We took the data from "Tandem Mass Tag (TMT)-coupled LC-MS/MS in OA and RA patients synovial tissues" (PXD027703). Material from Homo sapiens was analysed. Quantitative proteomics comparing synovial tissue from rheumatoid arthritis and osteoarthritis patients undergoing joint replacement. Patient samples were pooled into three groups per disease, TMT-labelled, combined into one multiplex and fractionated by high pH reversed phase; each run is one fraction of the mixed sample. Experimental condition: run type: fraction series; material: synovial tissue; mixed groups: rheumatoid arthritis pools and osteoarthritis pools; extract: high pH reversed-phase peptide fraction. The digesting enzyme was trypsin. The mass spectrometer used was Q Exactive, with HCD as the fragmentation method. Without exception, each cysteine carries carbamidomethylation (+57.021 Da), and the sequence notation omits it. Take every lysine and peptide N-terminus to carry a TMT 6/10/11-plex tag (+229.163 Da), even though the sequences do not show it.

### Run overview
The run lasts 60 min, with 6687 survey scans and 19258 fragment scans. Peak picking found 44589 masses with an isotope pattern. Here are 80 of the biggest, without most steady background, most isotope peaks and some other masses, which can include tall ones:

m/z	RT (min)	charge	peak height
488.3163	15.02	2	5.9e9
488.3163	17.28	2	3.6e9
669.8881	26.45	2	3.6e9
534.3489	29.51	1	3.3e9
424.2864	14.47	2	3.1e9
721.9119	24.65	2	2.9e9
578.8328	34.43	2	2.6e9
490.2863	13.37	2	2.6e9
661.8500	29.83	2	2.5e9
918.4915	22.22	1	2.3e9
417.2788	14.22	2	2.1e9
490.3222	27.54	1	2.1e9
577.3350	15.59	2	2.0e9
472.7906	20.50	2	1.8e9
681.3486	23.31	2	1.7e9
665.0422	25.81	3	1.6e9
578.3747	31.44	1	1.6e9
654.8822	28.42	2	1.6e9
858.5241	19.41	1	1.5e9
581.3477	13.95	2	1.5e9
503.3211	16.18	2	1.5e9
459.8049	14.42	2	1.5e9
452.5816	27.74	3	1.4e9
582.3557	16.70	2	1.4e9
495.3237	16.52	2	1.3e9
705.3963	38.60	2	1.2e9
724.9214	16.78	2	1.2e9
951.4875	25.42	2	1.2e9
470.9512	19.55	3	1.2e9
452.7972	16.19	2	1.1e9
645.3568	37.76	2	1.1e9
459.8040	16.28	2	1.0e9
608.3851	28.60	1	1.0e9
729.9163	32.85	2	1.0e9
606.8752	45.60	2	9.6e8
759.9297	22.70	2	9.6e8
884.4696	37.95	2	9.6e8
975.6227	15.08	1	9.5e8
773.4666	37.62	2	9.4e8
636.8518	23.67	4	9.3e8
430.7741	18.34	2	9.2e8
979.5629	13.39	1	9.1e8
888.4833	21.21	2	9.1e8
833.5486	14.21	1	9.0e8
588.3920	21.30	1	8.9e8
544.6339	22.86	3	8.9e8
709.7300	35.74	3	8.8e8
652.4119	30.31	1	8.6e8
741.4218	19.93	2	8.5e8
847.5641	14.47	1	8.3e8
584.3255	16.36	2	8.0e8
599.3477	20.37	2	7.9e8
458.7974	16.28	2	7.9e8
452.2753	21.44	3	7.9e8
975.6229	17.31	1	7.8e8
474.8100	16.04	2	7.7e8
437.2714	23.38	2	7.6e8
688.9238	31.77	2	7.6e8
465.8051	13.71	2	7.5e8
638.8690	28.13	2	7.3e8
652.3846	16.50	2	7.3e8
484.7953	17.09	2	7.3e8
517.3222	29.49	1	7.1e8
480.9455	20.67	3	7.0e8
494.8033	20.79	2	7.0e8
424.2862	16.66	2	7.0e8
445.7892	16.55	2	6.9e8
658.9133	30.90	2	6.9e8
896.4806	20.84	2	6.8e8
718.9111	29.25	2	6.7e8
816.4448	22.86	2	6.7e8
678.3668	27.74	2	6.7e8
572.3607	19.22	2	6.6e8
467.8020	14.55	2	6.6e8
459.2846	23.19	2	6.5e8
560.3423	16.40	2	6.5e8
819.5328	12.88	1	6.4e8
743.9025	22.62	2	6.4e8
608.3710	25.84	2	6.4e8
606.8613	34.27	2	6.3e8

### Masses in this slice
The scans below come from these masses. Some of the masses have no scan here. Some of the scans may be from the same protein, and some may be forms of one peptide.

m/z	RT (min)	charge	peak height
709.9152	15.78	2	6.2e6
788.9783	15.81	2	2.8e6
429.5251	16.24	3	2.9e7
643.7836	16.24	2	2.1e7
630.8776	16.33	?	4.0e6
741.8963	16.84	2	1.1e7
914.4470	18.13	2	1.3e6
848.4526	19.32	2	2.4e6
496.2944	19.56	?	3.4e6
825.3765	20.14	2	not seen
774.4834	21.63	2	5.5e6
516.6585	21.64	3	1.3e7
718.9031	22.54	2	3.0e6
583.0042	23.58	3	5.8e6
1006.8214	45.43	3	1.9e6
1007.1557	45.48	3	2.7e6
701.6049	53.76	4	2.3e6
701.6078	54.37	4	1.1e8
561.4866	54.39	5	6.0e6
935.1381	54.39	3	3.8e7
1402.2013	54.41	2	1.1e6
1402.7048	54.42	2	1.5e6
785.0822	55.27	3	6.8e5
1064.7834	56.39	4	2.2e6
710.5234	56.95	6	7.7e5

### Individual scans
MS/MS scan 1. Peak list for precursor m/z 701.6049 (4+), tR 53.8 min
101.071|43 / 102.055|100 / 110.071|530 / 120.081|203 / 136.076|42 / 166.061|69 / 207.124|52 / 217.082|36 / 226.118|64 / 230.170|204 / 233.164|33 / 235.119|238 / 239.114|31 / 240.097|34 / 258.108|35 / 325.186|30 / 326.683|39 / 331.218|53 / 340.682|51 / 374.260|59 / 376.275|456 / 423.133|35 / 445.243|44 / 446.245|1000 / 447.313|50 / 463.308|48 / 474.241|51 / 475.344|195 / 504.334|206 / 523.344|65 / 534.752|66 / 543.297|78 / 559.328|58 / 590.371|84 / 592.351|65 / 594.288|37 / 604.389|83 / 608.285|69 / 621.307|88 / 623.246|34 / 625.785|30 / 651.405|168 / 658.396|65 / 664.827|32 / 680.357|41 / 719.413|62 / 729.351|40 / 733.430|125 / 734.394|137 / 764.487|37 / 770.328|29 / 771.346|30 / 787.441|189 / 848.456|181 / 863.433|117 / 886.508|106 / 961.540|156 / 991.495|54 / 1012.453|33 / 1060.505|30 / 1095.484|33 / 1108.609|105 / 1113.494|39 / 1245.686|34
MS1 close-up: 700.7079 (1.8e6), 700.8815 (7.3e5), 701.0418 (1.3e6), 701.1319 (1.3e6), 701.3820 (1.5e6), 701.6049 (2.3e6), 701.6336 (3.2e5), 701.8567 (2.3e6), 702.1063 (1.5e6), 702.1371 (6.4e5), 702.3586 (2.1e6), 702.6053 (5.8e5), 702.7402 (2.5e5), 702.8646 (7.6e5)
Peaks accounted for:
376.275 → y1
475.344 → y2
604.389 → y3
733.430 → y4
848.456 → y5
961.540 → y6
1108.609 → y7
331.218 → b1
446.245 → b2
543.297 → b3
680.357 → b4
340.682 → b4 2+
534.752 → b7 2+
608.285 → b8 2+
664.827 → b9 2+
729.351 → b10 2+
207.124 → int(PH-CO)
235.119 → int(PH)
239.114 → int(TH)
423.133 → int(CDF)
770.328 → int(PHLCDF)
102.055 → immonium E
110.071 → immonium H
120.081 → immonium F
230.170 → intact tag
Candidate sequences:
  TDPHLCDFLETHFLDEEVK (99%)
From: Ferritin light chain (FTL, P02792)

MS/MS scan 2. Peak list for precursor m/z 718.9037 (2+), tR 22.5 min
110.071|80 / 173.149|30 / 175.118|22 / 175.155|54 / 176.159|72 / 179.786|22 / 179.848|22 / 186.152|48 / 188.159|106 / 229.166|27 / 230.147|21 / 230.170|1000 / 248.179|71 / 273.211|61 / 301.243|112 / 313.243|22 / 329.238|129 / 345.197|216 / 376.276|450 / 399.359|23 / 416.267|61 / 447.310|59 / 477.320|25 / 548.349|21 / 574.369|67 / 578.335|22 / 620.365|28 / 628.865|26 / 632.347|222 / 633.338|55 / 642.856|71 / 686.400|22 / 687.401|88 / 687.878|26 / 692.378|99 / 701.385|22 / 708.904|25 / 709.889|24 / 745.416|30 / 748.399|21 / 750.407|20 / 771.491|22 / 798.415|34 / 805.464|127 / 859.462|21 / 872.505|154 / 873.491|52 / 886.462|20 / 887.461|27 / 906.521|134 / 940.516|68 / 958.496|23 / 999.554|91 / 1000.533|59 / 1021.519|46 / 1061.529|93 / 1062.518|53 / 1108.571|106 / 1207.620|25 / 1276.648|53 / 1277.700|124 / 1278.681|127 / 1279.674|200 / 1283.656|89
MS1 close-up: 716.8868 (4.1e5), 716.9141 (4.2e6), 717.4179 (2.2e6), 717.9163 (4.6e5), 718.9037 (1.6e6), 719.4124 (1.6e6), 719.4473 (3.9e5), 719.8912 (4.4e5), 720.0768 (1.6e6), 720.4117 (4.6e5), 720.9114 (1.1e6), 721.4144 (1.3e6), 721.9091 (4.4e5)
Peaks accounted for:
376.276 → y1
692.378 → y5
805.464 → y6
1021.519 → y8
1108.571 → y9
329.238 → b1
416.267 → b2
632.347 → b4
745.416 → b5
1061.529 → b9
301.243 → a1
709.889 → prec-H2O 2+
230.170 → intact tag
Candidate sequences:
  VSTDLGSGDK (98%)
From: Protein LZIC (LZIC, Q8WZA0)

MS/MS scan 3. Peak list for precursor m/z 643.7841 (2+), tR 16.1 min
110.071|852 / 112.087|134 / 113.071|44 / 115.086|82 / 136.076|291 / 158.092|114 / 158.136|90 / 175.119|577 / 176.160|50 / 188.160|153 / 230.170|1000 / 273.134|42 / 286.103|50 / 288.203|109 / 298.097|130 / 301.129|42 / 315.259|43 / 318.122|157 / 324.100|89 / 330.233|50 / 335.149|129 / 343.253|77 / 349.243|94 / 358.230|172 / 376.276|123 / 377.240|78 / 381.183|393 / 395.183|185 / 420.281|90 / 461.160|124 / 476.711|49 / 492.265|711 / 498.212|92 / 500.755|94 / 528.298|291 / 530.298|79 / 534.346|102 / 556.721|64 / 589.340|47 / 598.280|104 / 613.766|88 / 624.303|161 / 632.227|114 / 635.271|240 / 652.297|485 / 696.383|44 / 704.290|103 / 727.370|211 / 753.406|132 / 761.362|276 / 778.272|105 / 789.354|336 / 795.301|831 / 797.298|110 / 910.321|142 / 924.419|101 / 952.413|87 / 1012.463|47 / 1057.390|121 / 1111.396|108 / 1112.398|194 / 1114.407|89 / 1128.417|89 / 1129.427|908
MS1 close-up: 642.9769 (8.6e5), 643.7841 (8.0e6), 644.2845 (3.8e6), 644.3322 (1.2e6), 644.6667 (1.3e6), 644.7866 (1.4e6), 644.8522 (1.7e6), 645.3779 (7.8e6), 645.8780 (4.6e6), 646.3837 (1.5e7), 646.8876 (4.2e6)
Peaks accounted for:
175.119 → y1
335.149 → y2
498.212 → y3
635.271 → y4
795.301 → y5
910.321 → y6
377.240 → b1
492.265 → b2
652.297 → b3
789.354 → b4
395.183 → b4 2+
952.413 → b5
476.711 → b5 2+
556.721 → b6 2+
158.092 → y1-NH3
318.122 → y2-NH3
778.272 → y5-NH3
349.243 → a1
624.303 → a3
761.362 → a4
924.419 → a5
273.134 → int(HY-CO)
298.097 → int(CH)
301.129 → int(HY)
324.100 → int(YC)
461.160 → int(CHY)
110.071 → immonium H
112.087 → immonium R-NH3
136.076 → immonium Y
230.170 → intact tag
Candidate sequences:
  FDCHYCR (99%)
From: Isoform 5 of Four and a half LIM domains protein 1 (FHL1, Q13642-5) (or a close relative)

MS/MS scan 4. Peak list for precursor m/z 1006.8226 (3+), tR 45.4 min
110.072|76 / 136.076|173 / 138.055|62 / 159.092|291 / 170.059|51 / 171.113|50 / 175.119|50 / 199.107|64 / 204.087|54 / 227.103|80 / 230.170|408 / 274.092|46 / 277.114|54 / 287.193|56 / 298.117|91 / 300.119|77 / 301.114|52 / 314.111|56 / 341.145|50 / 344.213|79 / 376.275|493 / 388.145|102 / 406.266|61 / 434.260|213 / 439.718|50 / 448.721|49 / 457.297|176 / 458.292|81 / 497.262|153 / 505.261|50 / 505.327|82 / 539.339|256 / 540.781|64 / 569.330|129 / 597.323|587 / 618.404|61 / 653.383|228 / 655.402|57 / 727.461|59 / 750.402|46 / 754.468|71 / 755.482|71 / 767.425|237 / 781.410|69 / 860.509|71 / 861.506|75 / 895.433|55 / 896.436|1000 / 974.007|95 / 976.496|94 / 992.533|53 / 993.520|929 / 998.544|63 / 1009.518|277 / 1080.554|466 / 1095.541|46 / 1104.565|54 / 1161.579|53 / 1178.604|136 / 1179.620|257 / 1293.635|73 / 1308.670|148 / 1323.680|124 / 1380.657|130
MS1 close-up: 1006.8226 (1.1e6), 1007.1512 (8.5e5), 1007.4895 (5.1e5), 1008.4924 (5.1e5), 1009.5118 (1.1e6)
Peaks accounted for:
376.275 → y1
539.339 → y2
653.383 → y3
767.425 → y4
993.520 → y6
497.262 → y6 2+
1178.604 → y8
287.193 → b1
434.260 → b2
597.323 → b3
781.410 → b5
896.436 → b6
1009.518 → b7
750.402 → y4-NH3
976.496 → y6-NH3
1161.579 → y8-NH3
406.266 → a2
569.330 → a3
199.107 → int(PE-CO)
227.103 → int(PE)
300.119 → int(PSD)
341.145 → int(PEN)
388.145 → int(ESNG)
136.076 → immonium Y
159.092 → immonium W
230.170 → intact tag
Candidate sequences:
  GFYPSDISVEWESNGQPENNYK (99%)
From: Immunoglobulin heavy constant gamma 2 (IGHG2, P01859)

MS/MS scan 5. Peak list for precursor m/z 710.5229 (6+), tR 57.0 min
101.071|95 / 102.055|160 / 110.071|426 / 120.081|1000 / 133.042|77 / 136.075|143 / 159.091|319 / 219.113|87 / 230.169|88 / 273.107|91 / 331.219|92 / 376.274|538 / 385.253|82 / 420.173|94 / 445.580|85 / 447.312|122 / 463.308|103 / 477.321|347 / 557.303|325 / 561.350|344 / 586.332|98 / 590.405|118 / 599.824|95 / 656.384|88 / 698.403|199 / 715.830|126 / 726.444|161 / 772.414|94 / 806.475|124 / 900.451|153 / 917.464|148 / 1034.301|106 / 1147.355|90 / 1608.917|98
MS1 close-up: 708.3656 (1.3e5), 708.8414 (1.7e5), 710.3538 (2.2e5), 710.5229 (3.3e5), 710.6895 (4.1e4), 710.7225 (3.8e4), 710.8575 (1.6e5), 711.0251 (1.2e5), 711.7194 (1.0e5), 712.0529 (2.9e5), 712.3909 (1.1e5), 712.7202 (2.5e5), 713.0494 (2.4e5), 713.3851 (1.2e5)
Peaks accounted for:
376.274 → y1
447.312 → y2
561.350 → y3
698.403 → y4
331.219 → b1
557.303 → b3
656.384 → b4
917.464 → b6
101.071 → immonium Q
102.055 → immonium E
110.071 → immonium H
120.081 → immonium F
133.042 → immonium C(cam)
136.075 → immonium Y
159.091 → immonium W
230.169 → intact tag
Candidate sequences:
  TPEVTCVVVDVSHEDPEVQFNWYVDGVEVHNAK via the M+2 peak (80%)
  TPEVTCVVVDVSHEDPEVQFN(deam)WYVDGVEVHNAK via the M+1 peak (10%)
From: Immunoglobulin heavy constant gamma 2 (IGHG2, P01859)

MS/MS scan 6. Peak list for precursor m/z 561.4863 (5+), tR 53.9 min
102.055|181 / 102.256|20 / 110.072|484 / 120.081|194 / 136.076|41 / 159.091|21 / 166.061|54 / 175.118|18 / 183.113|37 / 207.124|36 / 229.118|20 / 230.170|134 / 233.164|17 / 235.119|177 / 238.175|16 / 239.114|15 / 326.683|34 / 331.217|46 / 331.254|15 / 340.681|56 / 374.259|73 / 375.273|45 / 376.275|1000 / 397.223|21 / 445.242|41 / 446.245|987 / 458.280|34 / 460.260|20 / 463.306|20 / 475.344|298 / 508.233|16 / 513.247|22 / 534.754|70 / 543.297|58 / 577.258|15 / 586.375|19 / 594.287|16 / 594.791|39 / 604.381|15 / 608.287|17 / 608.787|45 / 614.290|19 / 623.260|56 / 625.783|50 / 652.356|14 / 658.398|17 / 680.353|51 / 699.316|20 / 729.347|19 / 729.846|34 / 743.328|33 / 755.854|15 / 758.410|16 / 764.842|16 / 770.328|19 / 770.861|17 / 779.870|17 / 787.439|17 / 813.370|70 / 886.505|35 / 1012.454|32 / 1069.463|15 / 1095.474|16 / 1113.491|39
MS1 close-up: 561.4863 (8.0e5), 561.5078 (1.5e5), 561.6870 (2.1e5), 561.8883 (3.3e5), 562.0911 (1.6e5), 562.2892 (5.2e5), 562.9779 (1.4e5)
Same neutral mass as scan 1, at another charge and at about the same time. The peaks in common include that scan's b4, b4 2+, b7 2+, b8 2+, b10 2+, y1, y2 and y3.
Peaks accounted for:
376.275 → y1
475.344 → y2
238.175 → y2 2+
604.381 → y3
331.217 → b1
446.245 → b2
543.297 → b3
680.353 → b4
340.681 → b4 2+
397.223 → b5 2+
534.754 → b7 2+
608.287 → b8 2+
729.347 → b10 2+
779.870 → b11 2+
586.375 → y3-H2O
770.861 → b11-H2O 2+
652.356 → a4
207.124 → int(PH-CO)
229.118 → int(LD)
235.119 → int(PH)
239.114 → int(TH)
508.233 → int(PHLC)
513.247 → int(HFLD)
623.260 → int(PHLCD)
770.328 → int(PHLCDF)
102.055 → immonium E
110.072 → immonium H
120.081 → immonium F
230.170 → intact tag
Candidate sequences:
  TDPHLCDFLETHFLDEEVK (99%)
From: Ferritin light chain (FTL, P02792)

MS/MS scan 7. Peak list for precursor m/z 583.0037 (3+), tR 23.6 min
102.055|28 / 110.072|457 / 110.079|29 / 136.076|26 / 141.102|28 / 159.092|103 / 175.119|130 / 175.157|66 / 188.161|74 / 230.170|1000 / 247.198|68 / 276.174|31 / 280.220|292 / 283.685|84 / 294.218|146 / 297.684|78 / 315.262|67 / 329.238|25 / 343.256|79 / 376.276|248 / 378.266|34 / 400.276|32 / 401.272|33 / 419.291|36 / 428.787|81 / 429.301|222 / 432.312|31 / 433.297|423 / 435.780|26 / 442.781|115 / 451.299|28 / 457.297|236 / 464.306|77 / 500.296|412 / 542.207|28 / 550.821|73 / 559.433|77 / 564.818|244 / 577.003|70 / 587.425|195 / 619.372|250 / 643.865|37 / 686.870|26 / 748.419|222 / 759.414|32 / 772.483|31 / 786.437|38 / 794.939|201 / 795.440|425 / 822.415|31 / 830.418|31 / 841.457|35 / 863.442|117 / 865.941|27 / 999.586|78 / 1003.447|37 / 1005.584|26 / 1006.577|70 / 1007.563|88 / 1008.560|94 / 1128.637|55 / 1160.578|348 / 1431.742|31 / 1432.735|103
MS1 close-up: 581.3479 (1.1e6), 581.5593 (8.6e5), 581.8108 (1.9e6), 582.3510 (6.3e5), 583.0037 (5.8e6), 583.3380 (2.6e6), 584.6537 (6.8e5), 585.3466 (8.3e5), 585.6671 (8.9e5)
Peaks accounted for:
376.276 → y1
433.297 → y2
619.372 → y3
748.419 → y4
863.442 → y5
1160.578 → y8
587.425 → b1
294.218 → b1 2+
378.266 → b3 2+
442.781 → b4 2+
999.586 → b5
500.296 → b5 2+
1128.637 → b6
564.818 → b6 2+
559.433 → a1
577.003 → prec-H2O 3+
542.207 → int(PAEDE)
102.055 → immonium E
159.092 → immonium W
230.170 → intact tag
Candidate sequences:
  KPAEDEWGK (99%)
From: Ferritin light chain (FTL, P02792)

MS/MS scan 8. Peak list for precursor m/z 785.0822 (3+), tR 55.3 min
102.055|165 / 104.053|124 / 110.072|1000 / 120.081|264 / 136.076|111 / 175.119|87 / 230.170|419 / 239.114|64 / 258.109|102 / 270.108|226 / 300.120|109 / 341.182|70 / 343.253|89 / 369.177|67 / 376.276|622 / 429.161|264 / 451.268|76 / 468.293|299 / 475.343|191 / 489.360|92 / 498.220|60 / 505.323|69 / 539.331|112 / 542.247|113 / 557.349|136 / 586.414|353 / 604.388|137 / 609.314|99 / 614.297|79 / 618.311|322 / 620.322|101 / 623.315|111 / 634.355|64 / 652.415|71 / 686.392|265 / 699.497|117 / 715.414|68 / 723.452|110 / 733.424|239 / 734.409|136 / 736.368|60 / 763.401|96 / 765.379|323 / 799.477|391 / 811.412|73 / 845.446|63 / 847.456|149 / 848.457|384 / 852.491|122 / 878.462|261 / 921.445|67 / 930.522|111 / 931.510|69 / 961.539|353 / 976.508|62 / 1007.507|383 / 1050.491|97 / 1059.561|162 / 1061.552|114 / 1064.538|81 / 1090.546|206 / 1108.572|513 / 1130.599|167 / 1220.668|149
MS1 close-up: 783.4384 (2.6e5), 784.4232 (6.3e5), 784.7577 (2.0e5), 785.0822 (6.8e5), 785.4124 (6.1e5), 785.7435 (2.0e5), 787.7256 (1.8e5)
Compared with scan 1, this peptide measures about 450.17 Da lighter. Shared peaks include that scan's y1, y2, y3, y4, y5 and y6.
Peaks accounted for:
376.276 → y1
475.343 → y2
604.388 → y3
733.424 → y4
848.457 → y5
961.539 → y6
343.253 → b1
618.311 → b3
765.379 → b4
878.462 → b5
1007.507 → b6
623.315 → b8 2+
715.414 → y4-H2O
1090.546 → b7-H2O
239.114 → int(TH)
102.055 → immonium E
110.072 → immonium H
120.081 → immonium F
230.170 → intact tag
Candidate sequences:
  LCDFLETHFLDEEVK (90%)
From: Ferritin light chain (FTL, P02792)

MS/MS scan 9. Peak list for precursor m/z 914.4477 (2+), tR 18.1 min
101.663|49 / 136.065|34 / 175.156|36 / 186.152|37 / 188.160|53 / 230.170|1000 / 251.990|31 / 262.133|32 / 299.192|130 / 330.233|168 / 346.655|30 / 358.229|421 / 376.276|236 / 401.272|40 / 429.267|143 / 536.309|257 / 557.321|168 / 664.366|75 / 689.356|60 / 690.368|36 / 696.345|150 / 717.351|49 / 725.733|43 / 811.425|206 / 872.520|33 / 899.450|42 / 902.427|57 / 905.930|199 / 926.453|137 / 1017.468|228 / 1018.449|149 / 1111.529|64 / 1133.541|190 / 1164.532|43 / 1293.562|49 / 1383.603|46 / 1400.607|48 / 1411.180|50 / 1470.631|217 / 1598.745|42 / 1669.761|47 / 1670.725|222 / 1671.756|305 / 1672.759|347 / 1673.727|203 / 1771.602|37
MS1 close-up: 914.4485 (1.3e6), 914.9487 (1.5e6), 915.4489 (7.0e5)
Peaks accounted for:
376.276 → y1
536.309 → y2
664.366 → y3
811.425 → y4
926.453 → y5
1111.529 → y7
358.229 → b1
429.267 → b2
557.321 → b3
717.351 → b4
902.427 → b6
1017.468 → b7
1164.532 → b8
330.233 → a1
401.272 → a2
689.356 → a4
905.930 → prec-NH3 2+
230.170 → intact tag
Candidate sequences:
  QAQCGQDFQCK (99%)
From: Complement component C8 alpha chain (C8A, P07357)

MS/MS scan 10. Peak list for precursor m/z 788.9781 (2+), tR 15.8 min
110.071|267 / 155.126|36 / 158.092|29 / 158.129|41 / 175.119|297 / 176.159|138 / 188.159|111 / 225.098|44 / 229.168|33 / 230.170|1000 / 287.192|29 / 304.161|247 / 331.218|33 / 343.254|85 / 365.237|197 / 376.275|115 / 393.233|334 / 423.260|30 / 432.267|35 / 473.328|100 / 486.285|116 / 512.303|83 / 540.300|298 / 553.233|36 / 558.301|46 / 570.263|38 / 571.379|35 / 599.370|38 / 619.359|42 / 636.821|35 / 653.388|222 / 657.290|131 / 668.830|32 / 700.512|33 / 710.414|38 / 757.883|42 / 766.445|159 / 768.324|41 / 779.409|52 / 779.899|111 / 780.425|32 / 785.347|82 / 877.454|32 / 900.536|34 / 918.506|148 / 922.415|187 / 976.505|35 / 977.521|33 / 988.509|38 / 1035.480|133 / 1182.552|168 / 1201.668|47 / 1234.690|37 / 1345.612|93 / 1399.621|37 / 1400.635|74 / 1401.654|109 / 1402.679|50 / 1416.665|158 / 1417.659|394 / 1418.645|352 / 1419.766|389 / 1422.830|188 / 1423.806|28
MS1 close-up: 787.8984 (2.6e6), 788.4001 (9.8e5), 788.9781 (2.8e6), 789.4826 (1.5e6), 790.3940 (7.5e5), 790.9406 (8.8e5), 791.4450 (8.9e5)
Peaks accounted for:
376.275 → y1
619.359 → y3
877.454 → y5
1234.690 → y6
343.254 → b1
700.512 → b2
1201.668 → b6
230.170 → intact tag
Candidate sequences:
  LKEENEK (45%)
  IKEENEK (45%)
From: Cytospin-B (SPECC1, Q5M775) (or a close relative)

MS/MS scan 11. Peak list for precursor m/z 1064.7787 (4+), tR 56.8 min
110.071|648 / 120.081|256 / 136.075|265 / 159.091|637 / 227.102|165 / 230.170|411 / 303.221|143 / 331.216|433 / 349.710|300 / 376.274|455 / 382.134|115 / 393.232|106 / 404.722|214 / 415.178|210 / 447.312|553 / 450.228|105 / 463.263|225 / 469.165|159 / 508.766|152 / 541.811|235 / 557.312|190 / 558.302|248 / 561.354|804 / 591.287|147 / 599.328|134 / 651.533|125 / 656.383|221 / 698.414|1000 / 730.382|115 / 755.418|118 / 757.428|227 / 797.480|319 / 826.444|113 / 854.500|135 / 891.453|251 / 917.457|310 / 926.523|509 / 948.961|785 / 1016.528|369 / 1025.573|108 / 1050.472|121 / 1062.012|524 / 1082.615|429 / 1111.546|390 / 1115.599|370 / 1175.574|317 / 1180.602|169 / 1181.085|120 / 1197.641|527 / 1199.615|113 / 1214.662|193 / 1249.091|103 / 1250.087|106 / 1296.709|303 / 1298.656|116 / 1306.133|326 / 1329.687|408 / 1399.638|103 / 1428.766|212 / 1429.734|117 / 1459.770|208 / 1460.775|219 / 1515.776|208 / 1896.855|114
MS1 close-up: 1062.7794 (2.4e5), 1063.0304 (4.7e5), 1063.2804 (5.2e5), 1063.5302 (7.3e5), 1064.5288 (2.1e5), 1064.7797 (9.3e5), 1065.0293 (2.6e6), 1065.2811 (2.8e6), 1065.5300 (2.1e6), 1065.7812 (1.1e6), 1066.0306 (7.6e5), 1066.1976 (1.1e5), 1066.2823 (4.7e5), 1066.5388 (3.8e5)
Peaks accounted for:
376.274 → y1
447.312 → y2
561.354 → y3
698.414 → y4
349.710 → y4 2+
797.480 → y5
926.523 → y6
1082.615 → y8
541.811 → y8 2+
1197.641 → y9
599.328 → y9 2+
1296.709 → y10
1459.770 → y11
730.382 → y11 2+
1180.602 → y18 2+
331.216 → b1
557.312 → b3
656.383 → b4
757.428 → b5
917.457 → b6
1016.528 → b7
1115.599 → b8
1214.662 → b9
1329.687 → b10
1428.766 → b11
1515.776 → b12
891.453 → b14 2+
948.961 → b15 2+
1062.012 → b17 2+
1111.546 → b18 2+
1175.574 → b19 2+
1306.133 → b21 2+
303.221 → a1
227.102 → int(PE)
382.134 → int(HED)
469.165 → int(SHED)
110.071 → immonium H
120.081 → immonium F
136.075 → immonium Y
159.091 → immonium W
230.170 → intact tag
1460.775 → y11 iso1
Candidate sequences:
  TPEVTCVVVDVSHEDPEVQFNWYVDGVEVHNAK (99%)
From: Immunoglobulin heavy constant gamma 2 (IGHG2, P01859)

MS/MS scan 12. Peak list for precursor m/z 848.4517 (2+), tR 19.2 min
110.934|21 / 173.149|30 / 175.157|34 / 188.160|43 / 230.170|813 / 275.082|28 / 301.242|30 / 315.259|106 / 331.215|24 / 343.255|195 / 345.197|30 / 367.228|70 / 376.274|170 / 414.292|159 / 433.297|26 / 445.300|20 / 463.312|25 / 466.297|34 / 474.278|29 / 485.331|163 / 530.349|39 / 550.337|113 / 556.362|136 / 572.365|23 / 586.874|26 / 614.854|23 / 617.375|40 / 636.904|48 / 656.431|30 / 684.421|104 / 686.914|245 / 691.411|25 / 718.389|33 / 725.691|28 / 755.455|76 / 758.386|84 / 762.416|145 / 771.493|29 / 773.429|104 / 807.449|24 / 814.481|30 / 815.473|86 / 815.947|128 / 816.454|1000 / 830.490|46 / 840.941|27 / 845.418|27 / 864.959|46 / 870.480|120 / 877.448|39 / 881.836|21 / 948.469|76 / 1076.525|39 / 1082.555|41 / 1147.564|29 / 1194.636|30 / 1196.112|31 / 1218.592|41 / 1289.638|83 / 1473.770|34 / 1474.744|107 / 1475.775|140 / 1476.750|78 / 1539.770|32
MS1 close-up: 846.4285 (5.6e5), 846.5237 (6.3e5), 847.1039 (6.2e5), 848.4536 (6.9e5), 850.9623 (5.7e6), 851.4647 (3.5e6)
Peaks accounted for:
376.274 → y1
463.312 → y2
550.337 → y3
343.255 → b1
414.292 → b2
485.331 → b3
556.362 → b4
684.421 → b5
755.455 → b6
870.480 → b7
445.300 → y2-H2O
762.416 → y5-CH4SO
877.448 → y6-CH4SO
315.259 → a1
656.431 → a5
816.454 → prec-CH4SO 2+
230.170 → intact tag
Candidate sequences:
  LAAAQADM(ox)ESSK (99%)
From: Guanylate kinase (GUK1, Q16774)

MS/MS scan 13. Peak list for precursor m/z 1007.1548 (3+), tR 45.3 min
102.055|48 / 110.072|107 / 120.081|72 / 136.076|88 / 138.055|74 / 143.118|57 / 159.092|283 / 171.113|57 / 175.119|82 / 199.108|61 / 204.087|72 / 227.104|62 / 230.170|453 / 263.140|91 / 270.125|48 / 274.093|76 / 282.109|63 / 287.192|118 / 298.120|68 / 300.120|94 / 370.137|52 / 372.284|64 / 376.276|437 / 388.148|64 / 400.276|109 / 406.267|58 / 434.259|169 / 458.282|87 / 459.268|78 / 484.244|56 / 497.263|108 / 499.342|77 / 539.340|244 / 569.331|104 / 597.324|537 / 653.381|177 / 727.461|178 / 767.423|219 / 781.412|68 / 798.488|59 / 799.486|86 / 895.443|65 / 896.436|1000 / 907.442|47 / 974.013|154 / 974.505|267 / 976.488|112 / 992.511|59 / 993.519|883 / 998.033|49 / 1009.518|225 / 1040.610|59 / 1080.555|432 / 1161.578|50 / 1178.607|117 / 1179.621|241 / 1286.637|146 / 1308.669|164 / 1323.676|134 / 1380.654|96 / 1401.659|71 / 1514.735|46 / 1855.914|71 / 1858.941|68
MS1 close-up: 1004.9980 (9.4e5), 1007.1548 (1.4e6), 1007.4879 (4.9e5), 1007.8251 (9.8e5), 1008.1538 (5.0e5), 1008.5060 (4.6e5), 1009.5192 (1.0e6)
Relative to scan 4, this peptide measures about 1.00 Da heavier. Shared peaks include scan 4's b7, y1, y2, y3, y4, y6, y6 2+ and y8.
Peaks accounted for:
376.276 → y1
539.340 → y2
653.381 → y3
767.423 → y4
993.519 → y6
497.263 → y6 2+
1178.607 → y8
1380.654 → y10
287.192 → b1
434.259 → b2
597.324 → b3
781.412 → b5
896.436 → b6
1009.518 → b7
976.488 → y6-NH3
1161.578 → y8-NH3
406.267 → a2
569.331 → a3
199.108 → int(PE-CO)
227.104 → int(PE)
282.109 → int(PSD-H2O)
300.120 → int(PSD)
388.148 → int(SN(deam)GQ)
102.055 → immonium E
120.081 → immonium F
136.076 → immonium Y
159.092 → immonium W
230.170 → intact tag
Candidate sequences:
  GFYPSDISVEWESN(deam)GQPENNYK (65%)
  GFYPSDISVEWESNGQPENNYK via the M+1 peak (30%)
From: Immunoglobulin heavy constant gamma 2 (IGHG2, P01859)

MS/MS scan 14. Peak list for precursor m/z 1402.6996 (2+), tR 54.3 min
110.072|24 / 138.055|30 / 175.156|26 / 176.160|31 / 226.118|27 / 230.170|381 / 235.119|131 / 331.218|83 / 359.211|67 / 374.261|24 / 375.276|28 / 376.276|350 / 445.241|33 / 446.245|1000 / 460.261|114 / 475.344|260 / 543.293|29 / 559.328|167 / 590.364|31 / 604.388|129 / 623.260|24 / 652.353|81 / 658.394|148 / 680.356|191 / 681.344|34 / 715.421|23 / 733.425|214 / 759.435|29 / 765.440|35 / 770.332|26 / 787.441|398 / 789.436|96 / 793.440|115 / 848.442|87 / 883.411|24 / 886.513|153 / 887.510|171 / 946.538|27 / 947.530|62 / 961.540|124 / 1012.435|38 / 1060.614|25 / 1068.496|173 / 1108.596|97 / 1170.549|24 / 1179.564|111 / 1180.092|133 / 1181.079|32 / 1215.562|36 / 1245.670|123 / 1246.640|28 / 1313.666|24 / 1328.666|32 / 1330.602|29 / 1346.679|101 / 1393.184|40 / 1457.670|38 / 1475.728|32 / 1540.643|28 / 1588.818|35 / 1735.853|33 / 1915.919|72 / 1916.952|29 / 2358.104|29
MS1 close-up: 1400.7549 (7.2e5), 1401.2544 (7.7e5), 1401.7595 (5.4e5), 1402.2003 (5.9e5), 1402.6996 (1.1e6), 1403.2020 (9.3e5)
Peaks accounted for:
376.276 → y1
475.344 → y2
604.388 → y3
733.425 → y4
848.442 → y5
961.540 → y6
1108.596 → y7
1245.670 → y8
1588.818 → y11
1179.564 → y17 2+
331.218 → b1
446.245 → b2
543.293 → b3
680.356 → b4
793.440 → b5
1068.496 → b7
1215.562 → b8
1328.666 → b9
1457.670 → b10
715.421 → y4-H2O
765.440 → a5
1393.184 → prec-H2O 2+
235.119 → int(PH)
623.260 → int(PHLCD)
770.332 → int(PHLCDF)
110.072 → immonium H
230.170 → intact tag
Candidate sequences:
  TDPHLCDFLETHFLDEEVK via the M+1 peak (99%)
From: Ferritin light chain (FTL, P02792)

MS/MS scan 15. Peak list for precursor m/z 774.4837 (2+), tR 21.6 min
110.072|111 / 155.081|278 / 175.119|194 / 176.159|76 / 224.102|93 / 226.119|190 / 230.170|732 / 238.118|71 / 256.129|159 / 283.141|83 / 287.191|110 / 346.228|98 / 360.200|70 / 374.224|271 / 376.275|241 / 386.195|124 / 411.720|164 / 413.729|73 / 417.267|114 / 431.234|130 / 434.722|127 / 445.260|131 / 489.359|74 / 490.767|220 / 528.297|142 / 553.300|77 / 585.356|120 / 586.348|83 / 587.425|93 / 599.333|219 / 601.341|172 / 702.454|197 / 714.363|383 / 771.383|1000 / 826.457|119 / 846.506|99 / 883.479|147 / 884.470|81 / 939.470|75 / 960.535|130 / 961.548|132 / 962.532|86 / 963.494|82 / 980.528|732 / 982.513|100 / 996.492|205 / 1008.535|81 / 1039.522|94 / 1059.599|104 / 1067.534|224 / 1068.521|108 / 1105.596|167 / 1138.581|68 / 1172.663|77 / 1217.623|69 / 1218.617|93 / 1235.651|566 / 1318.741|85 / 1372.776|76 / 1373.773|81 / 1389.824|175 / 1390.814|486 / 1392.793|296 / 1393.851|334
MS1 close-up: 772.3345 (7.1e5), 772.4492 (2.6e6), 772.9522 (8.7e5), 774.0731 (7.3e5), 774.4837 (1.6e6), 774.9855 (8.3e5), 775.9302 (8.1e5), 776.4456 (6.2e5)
Peaks accounted for:
376.275 → y1
489.359 → y2
846.506 → y5
961.548 → y6
587.425 → b1
702.454 → b2
960.535 → b4
1059.599 → b5
230.170 → intact tag
Candidate sequences:
  KDEEVLK (90%)
From: Spliceosome RNA helicase DDX39B (DDX39B, Q13838) (or a close relative)

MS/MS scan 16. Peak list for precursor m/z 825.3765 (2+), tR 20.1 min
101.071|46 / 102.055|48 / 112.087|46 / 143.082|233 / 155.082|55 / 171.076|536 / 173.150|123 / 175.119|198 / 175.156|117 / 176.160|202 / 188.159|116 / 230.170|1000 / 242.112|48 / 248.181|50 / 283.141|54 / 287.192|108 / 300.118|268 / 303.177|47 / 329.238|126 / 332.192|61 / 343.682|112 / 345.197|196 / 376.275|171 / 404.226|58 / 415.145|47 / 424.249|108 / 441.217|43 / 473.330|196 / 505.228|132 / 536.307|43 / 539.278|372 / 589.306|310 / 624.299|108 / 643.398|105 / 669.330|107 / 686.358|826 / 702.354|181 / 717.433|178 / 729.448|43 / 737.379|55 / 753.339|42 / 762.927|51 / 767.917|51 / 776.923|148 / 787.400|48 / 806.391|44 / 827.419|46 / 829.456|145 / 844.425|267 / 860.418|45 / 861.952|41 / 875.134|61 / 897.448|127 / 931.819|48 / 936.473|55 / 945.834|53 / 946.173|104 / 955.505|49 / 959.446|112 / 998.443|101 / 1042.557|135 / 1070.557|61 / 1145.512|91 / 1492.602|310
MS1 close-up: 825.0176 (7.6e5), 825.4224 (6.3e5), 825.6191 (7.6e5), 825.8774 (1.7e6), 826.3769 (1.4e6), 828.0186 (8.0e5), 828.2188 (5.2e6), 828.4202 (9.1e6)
Peaks accounted for:
376.275 → y1
536.307 → y2
737.379 → y4
998.443 → y6
1145.512 → y7
345.197 → b1
505.228 → b2
753.339 → b4
624.299 → a3
230.170 → intact tag
Candidate sequences:
  DCFTCSNCK (90%)
From: Isoform 5 of Four and a half LIM domains protein 1 (FHL1, Q13642-5) (or a close relative)

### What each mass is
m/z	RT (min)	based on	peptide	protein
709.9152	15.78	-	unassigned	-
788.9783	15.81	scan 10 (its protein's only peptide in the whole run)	LKEENEK (I or L uncertain)	SPECC1 (or a close relative) (rests on one peptide)
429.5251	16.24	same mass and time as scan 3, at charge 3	FDCHYCR	FHL1 (or a close relative)
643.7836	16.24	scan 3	FDCHYCR	FHL1 (or a close relative)
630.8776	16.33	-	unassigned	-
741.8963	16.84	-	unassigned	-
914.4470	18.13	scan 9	QAQCGQDFQCK	C8A
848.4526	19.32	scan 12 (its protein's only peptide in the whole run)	LAAAQADM(ox)ESSK	GUK1 (rests on one peptide)
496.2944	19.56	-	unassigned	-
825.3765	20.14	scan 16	DCFTCSNCK	FHL1 (or a close relative)
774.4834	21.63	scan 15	KDEEVLK	DDX39B (or a close relative)
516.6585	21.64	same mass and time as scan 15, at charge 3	KDEEVLK	DDX39B (or a close relative)
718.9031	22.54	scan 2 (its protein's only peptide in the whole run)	VSTDLGSGDK	LZIC (rests on one peptide)
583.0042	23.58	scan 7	KPAEDEWGK	FTL
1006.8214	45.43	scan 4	GFYPSDISVEWESNGQPENNYK	IGHG2
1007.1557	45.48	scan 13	GFYPSDISVEWESN(deam)GQPENNYK (uncertain)	IGHG2
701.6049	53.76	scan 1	TDPHLCDFLETHFLDEEVK	FTL
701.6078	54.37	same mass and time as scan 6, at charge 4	TDPHLCDFLETHFLDEEVK	FTL
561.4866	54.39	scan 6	TDPHLCDFLETHFLDEEVK	FTL
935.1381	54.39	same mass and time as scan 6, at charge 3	TDPHLCDFLETHFLDEEVK	FTL
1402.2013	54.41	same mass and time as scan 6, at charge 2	TDPHLCDFLETHFLDEEVK	FTL
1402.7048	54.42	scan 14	TDPHLCDFLETHFLDEEVK via the M+1 peak	FTL
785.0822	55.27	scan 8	LCDFLETHFLDEEVK	FTL
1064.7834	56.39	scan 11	TPEVTCVVVDVSHEDPEVQFNWYVDGVEVHNAK	IGHG2
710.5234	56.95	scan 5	TPEVTCVVVDVSHEDPEVQFNWYVDGVEVHNAK via the M+2 peak (uncertain)	IGHG2

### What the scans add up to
- Scans 1, 6, 7, 8 and 14: 3 peptides of Ferritin light chain (FTL, P02792). These scans cover residues 84-92 and 122-140 of its 175 residues.
- Scans 3 and 16: 2 peptides of Isoform 5 of Four and a half LIM domains protein 1 (FHL1, Q13642-5). These scans cover residues 21-27 and 141-149 of its 296 residues. Each could also come from a close relative.
- Scans 4, 5, 11 and 13: 2 peptides of Immunoglobulin heavy constant gamma 2 (IGHG2, P01859). These scans cover residues 135-167 and 250-271 of its 395 residues.